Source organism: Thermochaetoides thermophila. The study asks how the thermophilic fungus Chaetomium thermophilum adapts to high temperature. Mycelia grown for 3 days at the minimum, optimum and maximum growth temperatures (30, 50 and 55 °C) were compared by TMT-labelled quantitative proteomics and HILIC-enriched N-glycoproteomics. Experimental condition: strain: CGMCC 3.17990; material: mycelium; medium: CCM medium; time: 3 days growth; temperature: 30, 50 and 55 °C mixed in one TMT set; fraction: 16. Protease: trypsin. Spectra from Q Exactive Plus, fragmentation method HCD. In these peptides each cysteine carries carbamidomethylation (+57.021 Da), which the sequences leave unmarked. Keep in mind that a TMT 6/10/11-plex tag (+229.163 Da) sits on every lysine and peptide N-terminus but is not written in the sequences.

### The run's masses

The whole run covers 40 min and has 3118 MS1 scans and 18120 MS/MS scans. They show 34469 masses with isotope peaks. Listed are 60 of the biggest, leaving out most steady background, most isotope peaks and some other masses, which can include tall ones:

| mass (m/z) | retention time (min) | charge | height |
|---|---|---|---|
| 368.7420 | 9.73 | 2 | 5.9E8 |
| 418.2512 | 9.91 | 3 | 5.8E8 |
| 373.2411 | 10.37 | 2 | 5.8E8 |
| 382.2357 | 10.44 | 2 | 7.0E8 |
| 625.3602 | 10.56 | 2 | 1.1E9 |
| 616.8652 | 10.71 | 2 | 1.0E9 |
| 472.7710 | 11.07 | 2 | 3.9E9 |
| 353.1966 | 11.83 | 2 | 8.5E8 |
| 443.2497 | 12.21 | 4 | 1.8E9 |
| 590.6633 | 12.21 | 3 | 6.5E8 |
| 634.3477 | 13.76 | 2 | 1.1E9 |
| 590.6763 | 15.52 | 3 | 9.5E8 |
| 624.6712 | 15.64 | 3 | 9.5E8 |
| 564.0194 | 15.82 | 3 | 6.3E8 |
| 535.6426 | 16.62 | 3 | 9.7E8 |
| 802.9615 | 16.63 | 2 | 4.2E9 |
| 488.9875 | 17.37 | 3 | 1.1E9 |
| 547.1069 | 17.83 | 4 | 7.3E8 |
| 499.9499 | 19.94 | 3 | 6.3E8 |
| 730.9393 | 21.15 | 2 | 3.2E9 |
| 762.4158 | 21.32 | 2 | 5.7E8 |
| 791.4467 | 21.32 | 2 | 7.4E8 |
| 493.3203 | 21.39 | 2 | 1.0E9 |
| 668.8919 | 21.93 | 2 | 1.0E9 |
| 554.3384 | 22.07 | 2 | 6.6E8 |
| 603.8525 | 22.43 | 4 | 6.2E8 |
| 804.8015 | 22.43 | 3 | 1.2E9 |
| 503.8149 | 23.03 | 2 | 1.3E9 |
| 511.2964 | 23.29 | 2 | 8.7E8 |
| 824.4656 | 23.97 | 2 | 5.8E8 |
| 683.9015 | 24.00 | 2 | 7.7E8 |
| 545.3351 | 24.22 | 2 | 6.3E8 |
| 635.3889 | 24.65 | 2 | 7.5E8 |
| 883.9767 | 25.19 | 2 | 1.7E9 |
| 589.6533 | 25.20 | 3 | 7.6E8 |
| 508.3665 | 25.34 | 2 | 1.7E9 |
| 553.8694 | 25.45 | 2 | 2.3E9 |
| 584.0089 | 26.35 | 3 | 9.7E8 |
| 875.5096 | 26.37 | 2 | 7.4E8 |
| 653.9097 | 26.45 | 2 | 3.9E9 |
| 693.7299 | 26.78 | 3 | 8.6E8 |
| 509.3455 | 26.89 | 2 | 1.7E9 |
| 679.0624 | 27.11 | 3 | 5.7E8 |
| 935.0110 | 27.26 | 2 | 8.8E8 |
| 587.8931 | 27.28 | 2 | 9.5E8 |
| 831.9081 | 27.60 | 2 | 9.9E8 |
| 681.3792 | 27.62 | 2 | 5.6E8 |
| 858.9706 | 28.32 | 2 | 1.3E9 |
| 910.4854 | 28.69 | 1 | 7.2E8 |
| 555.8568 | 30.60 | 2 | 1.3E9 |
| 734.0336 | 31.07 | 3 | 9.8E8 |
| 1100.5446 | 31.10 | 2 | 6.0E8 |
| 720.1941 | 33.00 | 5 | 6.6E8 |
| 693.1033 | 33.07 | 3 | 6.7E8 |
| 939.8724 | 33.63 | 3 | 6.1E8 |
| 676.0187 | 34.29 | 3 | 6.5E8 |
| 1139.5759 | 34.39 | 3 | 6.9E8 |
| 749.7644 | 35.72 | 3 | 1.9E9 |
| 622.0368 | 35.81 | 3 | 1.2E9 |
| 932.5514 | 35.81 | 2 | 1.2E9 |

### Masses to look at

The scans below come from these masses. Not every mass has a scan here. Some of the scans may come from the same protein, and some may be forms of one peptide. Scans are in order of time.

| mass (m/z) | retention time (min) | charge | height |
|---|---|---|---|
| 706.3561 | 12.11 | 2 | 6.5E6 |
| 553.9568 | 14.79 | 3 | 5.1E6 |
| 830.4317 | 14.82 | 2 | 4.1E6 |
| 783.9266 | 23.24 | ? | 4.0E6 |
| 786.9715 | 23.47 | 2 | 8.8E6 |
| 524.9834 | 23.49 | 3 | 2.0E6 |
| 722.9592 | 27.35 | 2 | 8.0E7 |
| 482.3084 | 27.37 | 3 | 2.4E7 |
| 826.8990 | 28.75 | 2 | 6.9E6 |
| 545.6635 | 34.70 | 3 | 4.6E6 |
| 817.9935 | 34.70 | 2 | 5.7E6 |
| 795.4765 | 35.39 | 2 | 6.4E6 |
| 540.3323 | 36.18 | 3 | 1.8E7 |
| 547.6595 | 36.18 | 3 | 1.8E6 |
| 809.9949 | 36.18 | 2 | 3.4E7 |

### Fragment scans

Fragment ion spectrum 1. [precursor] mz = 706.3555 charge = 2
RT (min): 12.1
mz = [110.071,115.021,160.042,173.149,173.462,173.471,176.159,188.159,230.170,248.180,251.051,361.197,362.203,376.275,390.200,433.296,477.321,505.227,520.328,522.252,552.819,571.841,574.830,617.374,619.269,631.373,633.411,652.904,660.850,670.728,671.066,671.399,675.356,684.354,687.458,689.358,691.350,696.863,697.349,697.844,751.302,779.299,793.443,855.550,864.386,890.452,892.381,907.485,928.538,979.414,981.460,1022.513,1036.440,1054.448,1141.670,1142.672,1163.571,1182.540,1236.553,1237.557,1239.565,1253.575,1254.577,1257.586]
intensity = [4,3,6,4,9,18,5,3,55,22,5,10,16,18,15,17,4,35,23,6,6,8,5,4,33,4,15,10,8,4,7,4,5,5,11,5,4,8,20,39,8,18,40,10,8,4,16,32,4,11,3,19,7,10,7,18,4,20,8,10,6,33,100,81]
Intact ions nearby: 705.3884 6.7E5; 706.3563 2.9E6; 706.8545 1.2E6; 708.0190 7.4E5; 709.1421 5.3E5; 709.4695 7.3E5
ID: CN[Deamidated]NCLSGK - 99%
From: L-arabinitol 4-dehydrogenase (CTHT_0073860, G0SHY8, Chaetomium thermophilum)
Marked peaks: 376.275 (y1); 433.296 (y2); 520.328 (y3); 633.411 (y4); 793.443 (y5); 907.485 (y6); 1022.513 (y7); 390.200 (b1); 505.227 (b2); 619.269 (b3); 779.299 (b4); 892.381 (b5); 979.414 (b6); 1036.440 (b7); 890.452 (y6-NH3); 362.203 (a1); 751.302 (a4); 864.386 (a5); 697.349 (p-H2O++); 697.844 (p-NH3++); 230.170 (intact tag)

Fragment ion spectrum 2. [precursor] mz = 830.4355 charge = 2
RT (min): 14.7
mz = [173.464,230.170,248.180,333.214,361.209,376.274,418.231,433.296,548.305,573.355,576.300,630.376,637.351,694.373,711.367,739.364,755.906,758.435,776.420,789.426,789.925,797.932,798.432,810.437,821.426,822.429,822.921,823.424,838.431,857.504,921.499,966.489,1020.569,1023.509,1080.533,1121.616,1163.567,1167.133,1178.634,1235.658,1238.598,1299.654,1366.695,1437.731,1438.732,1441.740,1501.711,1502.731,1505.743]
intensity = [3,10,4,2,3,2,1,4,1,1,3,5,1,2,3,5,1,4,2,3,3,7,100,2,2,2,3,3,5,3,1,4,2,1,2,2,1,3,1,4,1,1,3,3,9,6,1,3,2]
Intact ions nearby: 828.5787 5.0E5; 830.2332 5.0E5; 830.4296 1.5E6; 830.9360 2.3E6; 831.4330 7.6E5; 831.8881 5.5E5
ID: MGGTYVQGGM[Oxidation]GK - 99%
From: L-arabinitol 4-dehydrogenase (CTHT_0073860, G0SHY8, Chaetomium thermophilum)
Marked peaks: 376.274 (y1); 433.296 (y2); 637.351 (y4); 694.373 (y5); 822.429 (y6); 921.499 (y7); 1299.654 (y11); 361.209 (b1); 418.231 (b2); 576.300 (b4); 739.364 (b5); 838.431 (b6); 966.489 (b7); 1023.509 (b8); 1080.533 (b9); 573.355 (y4-CH4SO); 630.376 (y5-CH4SO); 758.435 (y6-CH4SO); 857.504 (y7-CH4SO); 1020.569 (y8-CH4SO); 1121.616 (y9-CH4SO); 1178.634 (y10-CH4SO); 1235.658 (y11-CH4SO); 1163.567 (b10-CH4SO); 333.214 (a1); 548.305 (a4); 711.367 (a5); 810.437 (a6); 798.432 (p-CH4SO++); 821.426 (p-H2O++); 230.170 (intact tag)

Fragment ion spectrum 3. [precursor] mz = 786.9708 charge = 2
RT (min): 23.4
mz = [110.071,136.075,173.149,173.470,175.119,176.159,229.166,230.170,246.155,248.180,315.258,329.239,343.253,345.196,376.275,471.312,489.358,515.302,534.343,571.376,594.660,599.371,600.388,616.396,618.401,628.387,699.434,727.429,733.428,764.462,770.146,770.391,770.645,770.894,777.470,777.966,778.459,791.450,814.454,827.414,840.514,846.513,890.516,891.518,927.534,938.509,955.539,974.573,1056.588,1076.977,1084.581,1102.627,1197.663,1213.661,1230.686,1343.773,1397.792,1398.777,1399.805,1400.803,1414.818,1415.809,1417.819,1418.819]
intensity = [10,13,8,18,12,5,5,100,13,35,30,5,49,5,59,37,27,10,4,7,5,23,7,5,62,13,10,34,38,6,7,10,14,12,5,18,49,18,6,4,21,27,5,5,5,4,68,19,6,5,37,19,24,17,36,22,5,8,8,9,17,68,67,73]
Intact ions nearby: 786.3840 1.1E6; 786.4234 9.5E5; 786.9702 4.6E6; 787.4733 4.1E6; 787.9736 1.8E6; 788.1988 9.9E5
ID: IQQQIDELK - 99%
From: Wbp11/ELF5/Saf1 N-terminal domain-containing protein (CTHT_0012760, G0S191, Chaetomium thermophilum)
Marked peaks: 376.275 (y1); 489.358 (y2); 618.401 (y3); 733.428 (y4); 846.513 (y5); 974.573 (y6); 1102.627 (y7); 1230.686 (y8); 343.253 (b1); 471.312 (b2); 599.371 (b3); 727.429 (b4); 840.514 (b5); 955.539 (b6); 1084.581 (b7); 1197.663 (b8); 600.388 (y3-H2O); 1213.661 (y8-NH3); 938.509 (b6-NH3); 315.258 (a1); 571.376 (a3); 699.434 (a4); 1056.588 (a7); 777.966 (p-H2O++); 778.459 (p-NH3++); 230.170 (intact tag)

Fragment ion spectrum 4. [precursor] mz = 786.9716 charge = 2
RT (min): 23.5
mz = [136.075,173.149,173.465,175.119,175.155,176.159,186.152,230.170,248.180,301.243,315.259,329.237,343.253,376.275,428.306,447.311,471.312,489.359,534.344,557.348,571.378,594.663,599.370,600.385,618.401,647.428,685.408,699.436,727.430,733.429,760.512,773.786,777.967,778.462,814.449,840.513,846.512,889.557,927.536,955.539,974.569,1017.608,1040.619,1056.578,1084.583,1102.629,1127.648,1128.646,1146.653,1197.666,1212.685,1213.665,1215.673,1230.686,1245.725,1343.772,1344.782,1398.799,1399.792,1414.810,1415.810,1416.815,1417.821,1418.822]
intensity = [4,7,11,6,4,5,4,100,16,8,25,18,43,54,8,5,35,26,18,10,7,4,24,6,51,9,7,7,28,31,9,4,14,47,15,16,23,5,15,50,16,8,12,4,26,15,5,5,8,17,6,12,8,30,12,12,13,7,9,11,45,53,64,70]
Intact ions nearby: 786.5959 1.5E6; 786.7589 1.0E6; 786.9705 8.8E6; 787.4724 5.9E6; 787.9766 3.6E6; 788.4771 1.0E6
The same precursor as scan 3 and at about the same time. Shared peaks include that scan's y1, y2, y3, y4, y5, y6, y7 and y8.
ID: IQQQIDELK - 99%
From: Wbp11/ELF5/Saf1 N-terminal domain-containing protein (CTHT_0012760, G0S191, Chaetomium thermophilum)
Marked peaks: 376.275 (y1); 489.359 (y2); 618.401 (y3); 733.429 (y4); 846.512 (y5); 974.569 (y6); 1102.629 (y7); 1230.686 (y8); 343.253 (b1); 471.312 (b2); 599.370 (b3); 727.430 (b4); 840.513 (b5); 955.539 (b6); 1084.583 (b7); 1197.666 (b8); 600.385 (y3-H2O); 1212.685 (y8-H2O); 1213.665 (y8-NH3); 315.259 (a1); 571.378 (a3); 699.436 (a4); 777.967 (p-H2O++); 778.462 (p-NH3++); 230.170 (intact tag)

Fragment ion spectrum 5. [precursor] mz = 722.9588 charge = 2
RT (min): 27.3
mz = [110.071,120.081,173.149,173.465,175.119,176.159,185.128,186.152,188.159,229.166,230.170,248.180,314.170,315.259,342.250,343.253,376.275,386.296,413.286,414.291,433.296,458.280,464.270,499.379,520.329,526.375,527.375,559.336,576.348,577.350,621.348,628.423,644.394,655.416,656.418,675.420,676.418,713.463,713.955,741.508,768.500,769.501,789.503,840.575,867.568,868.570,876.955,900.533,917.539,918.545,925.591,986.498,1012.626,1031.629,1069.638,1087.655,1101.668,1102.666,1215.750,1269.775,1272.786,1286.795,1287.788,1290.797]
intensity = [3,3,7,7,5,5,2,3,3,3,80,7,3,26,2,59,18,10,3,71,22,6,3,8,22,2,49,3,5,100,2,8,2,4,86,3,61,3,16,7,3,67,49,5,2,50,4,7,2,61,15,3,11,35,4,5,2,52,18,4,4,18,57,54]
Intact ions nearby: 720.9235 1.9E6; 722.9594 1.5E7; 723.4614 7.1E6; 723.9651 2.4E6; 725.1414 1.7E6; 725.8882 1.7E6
ID: LAIELVGSGK - 99%
From: L-arabinitol 4-dehydrogenase (CTHT_0073860, G0SHY8, Chaetomium thermophilum)
Marked peaks: 376.275 (y1); 433.296 (y2); 520.329 (y3); 577.350 (y4); 676.418 (y5); 789.503 (y6); 918.545 (y7); 1031.629 (y8); 1102.666 (y9); 343.253 (b1); 414.291 (b2); 527.375 (b3); 656.418 (b4); 769.501 (b5); 868.570 (b6); 925.591 (b7); 1012.626 (b8); 1069.638 (b9); 559.336 (y4-H2O); 900.533 (y7-H2O); 315.259 (a1); 386.296 (a2); 499.379 (a3); 628.423 (a4); 741.508 (a5); 840.575 (a6); 713.955 (p-H2O++); 185.128 (AI internal); 314.170 (AIE internal); 230.170 (intact tag)

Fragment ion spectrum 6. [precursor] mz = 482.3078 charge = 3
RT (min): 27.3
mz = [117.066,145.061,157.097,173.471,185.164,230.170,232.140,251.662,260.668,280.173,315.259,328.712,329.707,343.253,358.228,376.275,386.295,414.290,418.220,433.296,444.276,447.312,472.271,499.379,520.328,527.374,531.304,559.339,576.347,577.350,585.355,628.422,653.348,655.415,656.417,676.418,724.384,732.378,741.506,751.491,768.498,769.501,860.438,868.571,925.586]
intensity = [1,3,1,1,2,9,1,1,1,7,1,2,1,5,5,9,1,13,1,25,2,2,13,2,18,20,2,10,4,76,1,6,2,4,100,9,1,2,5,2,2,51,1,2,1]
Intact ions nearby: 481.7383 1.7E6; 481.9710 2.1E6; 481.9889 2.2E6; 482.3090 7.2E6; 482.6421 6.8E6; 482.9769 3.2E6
Same neutral mass as scan 5, at another charge and at about the same time. The peaks in common include that scan's b5, b6, b7, y1, y2, y3, y4 and y5.
ID: LAIELVGSGK - 99%
From: L-arabinitol 4-dehydrogenase (CTHT_0073860, G0SHY8, Chaetomium thermophilum)
Marked peaks: 376.275 (y1); 433.296 (y2); 520.328 (y3); 260.668 (y3++); 577.350 (y4); 676.418 (y5); 343.253 (b1); 414.290 (b2); 527.374 (b3); 656.417 (b4); 769.501 (b5); 868.571 (b6); 925.586 (b7); 251.662 (y3-H2O++); 559.339 (y4-H2O); 280.173 (y4-H2O++); 329.707 (y5-H2O++); 751.491 (b5-H2O); 315.259 (a1); 386.295 (a2); 499.379 (a3); 628.422 (a4); 741.506 (a5); 117.066 (GS-CO internal); 145.061 (GS internal); 157.097 (VG internal); 230.170 (intact tag)

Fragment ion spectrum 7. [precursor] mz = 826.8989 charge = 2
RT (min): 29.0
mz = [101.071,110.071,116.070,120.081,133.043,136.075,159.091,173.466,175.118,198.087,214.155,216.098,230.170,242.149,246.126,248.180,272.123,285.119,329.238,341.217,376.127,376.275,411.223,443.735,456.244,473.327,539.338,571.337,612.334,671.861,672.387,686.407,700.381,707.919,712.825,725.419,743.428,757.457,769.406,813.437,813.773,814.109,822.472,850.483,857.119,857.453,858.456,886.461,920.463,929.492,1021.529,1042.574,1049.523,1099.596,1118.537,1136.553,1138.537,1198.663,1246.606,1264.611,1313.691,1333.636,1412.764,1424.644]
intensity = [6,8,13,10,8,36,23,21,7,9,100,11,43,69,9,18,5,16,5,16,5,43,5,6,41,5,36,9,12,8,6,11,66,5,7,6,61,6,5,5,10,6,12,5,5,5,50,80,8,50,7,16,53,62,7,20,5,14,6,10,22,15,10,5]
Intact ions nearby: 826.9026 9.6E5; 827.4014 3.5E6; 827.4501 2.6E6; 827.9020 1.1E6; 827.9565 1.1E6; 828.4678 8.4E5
ID: VQNEWYSQCIP - 99%
From: lytic cellulose monooxygenase (C4-dehydrogenating) (CTHT_0000930, G0RYX6, Chaetomium thermophilum)
Marked peaks: 116.070 (y1); 329.238 (b1); 571.337 (b3); 700.381 (b4); 886.461 (b5); 1049.523 (b6); 1136.553 (b7); 1264.611 (b8); 1424.644 (b9); 1118.537 (b7-H2O); 1246.606 (b8-H2O); 672.387 (a4); 1021.529 (a6); 376.127 (SQC internal); 101.071 (Imm-Q); 133.043 (Imm-C(cam)); 136.075 (Imm-Y); 159.091 (Imm-W); 230.170 (intact tag)

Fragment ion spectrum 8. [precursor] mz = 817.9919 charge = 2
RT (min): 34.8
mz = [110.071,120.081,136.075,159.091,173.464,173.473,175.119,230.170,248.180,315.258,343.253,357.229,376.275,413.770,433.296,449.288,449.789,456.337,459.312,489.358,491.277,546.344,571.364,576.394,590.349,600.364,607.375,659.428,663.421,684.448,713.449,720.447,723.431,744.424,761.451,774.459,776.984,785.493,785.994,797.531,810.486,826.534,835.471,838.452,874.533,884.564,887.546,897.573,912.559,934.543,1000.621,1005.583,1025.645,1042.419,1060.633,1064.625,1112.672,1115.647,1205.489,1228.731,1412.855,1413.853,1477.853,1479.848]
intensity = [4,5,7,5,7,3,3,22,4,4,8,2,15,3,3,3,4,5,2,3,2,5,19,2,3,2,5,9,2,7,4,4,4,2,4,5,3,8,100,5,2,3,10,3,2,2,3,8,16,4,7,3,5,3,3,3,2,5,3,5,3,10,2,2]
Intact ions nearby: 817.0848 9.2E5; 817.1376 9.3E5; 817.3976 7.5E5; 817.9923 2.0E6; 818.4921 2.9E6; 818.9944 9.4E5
ID: LLDLLDISM[Oxidation]K - 99%
From: Guanine nucleotide exchange factor synembryn-like protein (CTHT_0058870, G0SCZ0, Chaetomium thermophilum)
Marked peaks: 376.275 (y1); 723.431 (y4); 838.452 (y5); 1064.625 (y7); 343.253 (b1); 456.337 (b2); 571.364 (b3); 684.448 (b4); 797.531 (b5); 912.559 (b6); 1025.645 (b7); 1112.672 (b8); 459.312 (y2-CH4SO); 546.344 (y3-CH4SO); 659.428 (y4-CH4SO); 774.459 (y5-CH4SO); 1000.621 (y7-CH4SO); 1115.647 (y8-CH4SO); 1228.731 (y9-CH4SO); 315.258 (a1); 884.564 (a6); 785.994 (p-CH4SO++); 230.170 (intact tag)

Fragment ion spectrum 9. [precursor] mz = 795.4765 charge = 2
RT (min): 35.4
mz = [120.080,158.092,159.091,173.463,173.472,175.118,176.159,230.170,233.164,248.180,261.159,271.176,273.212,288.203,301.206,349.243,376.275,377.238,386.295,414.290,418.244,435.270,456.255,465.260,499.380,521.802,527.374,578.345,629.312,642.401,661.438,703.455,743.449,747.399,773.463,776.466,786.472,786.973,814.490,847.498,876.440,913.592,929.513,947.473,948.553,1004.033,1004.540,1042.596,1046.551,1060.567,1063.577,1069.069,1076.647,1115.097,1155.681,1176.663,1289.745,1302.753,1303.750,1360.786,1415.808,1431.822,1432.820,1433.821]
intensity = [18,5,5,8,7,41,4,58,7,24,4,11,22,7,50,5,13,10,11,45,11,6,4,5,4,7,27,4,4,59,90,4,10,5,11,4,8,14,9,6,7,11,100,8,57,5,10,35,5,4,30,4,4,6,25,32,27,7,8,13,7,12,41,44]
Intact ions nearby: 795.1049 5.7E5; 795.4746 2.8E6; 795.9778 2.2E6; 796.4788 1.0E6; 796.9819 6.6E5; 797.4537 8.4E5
ID: ALIDTADLLFIR - 99%
From: VLRF1 domain-containing protein (CTHT_0008230, G0S001, Chaetomium thermophilum)
Marked peaks: 175.118 (y1); 288.203 (y2); 435.270 (y3); 661.438 (y5); 776.466 (y6); 847.498 (y7); 948.553 (y8); 1063.577 (y9); 1176.663 (y10); 1289.745 (y11); 301.206 (b1); 414.290 (b2); 527.374 (b3); 642.401 (b4); 743.449 (b5); 814.490 (b6); 929.513 (b7); 1042.596 (b8); 1155.681 (b9); 1302.753 (b10); 158.092 (y1-NH3); 271.176 (y2-NH3); 418.244 (y3-NH3); 1046.551 (y9-NH3); 273.212 (a1); 386.295 (a2); 499.380 (a3); 786.472 (p-H2O++); 233.164 (LF-CO internal); 261.159 (LF internal); 120.080 (Imm-F); 230.170 (intact tag); 786.973 (p-H2O++ isotope); 1303.750 (b10 isotope)

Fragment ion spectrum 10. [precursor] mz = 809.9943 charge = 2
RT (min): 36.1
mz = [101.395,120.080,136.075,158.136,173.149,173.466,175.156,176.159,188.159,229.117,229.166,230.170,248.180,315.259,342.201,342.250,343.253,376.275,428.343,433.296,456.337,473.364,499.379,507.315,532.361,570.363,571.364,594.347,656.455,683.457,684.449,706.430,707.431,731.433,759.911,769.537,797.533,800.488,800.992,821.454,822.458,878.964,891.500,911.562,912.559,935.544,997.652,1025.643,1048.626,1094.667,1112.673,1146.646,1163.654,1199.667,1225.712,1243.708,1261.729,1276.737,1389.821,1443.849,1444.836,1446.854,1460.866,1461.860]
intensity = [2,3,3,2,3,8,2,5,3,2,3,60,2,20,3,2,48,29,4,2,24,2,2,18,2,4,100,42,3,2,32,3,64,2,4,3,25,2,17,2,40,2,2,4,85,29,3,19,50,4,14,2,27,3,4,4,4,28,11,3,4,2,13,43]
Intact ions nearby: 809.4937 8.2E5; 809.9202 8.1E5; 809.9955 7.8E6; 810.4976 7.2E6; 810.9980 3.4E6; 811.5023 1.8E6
Relative to scan 8, this peptide measures about 16.00 Da lighter. The peaks in common include scan 8's b2, b3, b4, b5, b6, b7, b8 and y1. Moved by the same mass: scan 8's y4 to 707.431, y5 to 822.458, y7 to 1048.626.
ID: LLDLLDISMK - 99%
From: Guanine nucleotide exchange factor synembryn-like protein (CTHT_0058870, G0SCZ0, Chaetomium thermophilum)
Marked peaks: 376.275 (y1); 507.315 (y2); 594.347 (y3); 707.431 (y4); 822.458 (y5); 935.544 (y6); 1048.626 (y7); 1163.654 (y8); 1276.737 (y9); 343.253 (b1); 456.337 (b2); 571.364 (b3); 684.449 (b4); 797.533 (b5); 912.559 (b6); 1025.643 (b7); 1112.673 (b8); 1243.708 (b9); 1094.667 (b8-H2O); 1225.712 (b9-H2O); 315.259 (a1); 428.343 (a2); 656.455 (a4); 769.537 (a5); 997.652 (a7); 800.992 (p-H2O++); 229.117 (LD internal); 342.201 (LDL internal); 230.170 (intact tag)

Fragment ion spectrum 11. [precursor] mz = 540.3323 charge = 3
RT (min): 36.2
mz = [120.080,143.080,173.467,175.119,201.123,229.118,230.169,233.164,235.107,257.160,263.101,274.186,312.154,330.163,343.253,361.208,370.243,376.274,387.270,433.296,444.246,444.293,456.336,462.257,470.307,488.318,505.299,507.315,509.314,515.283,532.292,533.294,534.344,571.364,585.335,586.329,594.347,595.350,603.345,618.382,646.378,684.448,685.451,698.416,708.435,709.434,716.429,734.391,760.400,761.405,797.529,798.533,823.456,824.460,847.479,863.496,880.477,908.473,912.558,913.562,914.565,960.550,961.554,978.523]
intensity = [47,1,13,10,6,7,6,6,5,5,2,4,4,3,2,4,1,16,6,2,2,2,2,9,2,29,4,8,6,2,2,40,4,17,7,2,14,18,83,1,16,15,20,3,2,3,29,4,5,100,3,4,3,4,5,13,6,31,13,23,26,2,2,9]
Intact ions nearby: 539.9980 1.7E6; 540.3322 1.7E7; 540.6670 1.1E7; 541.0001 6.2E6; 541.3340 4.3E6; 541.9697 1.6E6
The same neutral mass as scan 10, in a different charge state and at about the same time. Shared peaks include that scan's b2, b3, b4, b5, b6, y1, y2 and y3.
ID: LLDLLDISMK - 90%
From: Guanine nucleotide exchange factor synembryn-like protein (CTHT_0058870, G0SCZ0, Chaetomium thermophilum)
Marked peaks: 376.274 (y1); 507.315 (y2); 594.347 (y3); 343.253 (b1); 456.336 (b2); 571.364 (b3); 684.448 (b4); 797.529 (b5); 912.558 (b6); 230.169 (intact tag)

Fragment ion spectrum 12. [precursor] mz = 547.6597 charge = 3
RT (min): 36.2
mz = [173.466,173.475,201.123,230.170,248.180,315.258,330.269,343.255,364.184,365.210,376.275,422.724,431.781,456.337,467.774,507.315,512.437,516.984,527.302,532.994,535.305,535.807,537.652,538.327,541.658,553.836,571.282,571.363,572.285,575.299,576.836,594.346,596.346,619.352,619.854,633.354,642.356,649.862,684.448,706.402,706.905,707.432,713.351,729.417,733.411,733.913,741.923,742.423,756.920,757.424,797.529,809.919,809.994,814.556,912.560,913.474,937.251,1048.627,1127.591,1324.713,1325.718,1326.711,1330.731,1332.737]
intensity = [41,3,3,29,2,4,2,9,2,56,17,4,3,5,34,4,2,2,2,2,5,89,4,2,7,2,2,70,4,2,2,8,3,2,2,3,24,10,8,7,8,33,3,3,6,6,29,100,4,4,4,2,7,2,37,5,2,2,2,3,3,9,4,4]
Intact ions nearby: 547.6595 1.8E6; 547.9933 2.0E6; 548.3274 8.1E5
ID: unassigned

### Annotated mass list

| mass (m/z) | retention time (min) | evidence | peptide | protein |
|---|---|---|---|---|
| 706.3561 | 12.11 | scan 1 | CN[Deamidated]NCLSGK | L-arabinitol 4-dehydrogenase (G0SHY8) |
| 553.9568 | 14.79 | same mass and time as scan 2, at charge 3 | MGGTYVQGGM[Oxidation]GK | L-arabinitol 4-dehydrogenase (G0SHY8) |
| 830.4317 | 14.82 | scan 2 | MGGTYVQGGM[Oxidation]GK | L-arabinitol 4-dehydrogenase (G0SHY8) |
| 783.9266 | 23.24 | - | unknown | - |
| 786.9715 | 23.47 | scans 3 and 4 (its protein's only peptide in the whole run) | IQQQIDELK | Wbp11/ELF5/Saf1 N-terminal domain-containing protein (G0S191) (rests on one peptide) |
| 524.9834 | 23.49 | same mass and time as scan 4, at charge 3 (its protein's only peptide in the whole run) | IQQQIDELK | Wbp11/ELF5/Saf1 N-terminal domain-containing protein (G0S191) (rests on one peptide) |
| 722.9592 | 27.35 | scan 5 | LAIELVGSGK | L-arabinitol 4-dehydrogenase (G0SHY8) |
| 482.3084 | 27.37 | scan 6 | LAIELVGSGK | L-arabinitol 4-dehydrogenase (G0SHY8) |
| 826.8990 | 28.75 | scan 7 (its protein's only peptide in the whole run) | VQNEWYSQCIP | lytic cellulose monooxygenase (C4-dehydrogenating) (G0RYX6) (rests on one peptide) |
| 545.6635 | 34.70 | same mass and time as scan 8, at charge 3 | LLDLLDISM[Oxidation]K | Guanine nucleotide exchange factor synembryn-like protein (G0SCZ0) |
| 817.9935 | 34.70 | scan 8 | LLDLLDISM[Oxidation]K | Guanine nucleotide exchange factor synembryn-like protein (G0SCZ0) |
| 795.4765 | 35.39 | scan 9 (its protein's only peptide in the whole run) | ALIDTADLLFIR | VLRF1 domain-containing protein (G0S001) (rests on one peptide) |
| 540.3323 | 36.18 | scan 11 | LLDLLDISMK | Guanine nucleotide exchange factor synembryn-like protein (G0SCZ0) |
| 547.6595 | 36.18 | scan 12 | unknown | - |
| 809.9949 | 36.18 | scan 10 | LLDLLDISMK | Guanine nucleotide exchange factor synembryn-like protein (G0SCZ0) |

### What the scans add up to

- Scans 1, 2, 5 and 6: 3 peptides of L-arabinitol 4-dehydrogenase (CTHT_0073860, G0SHY8, Chaetomium thermophilum). These scans cover residues 102-109, 267-278 and 308-317 of its 383 residues.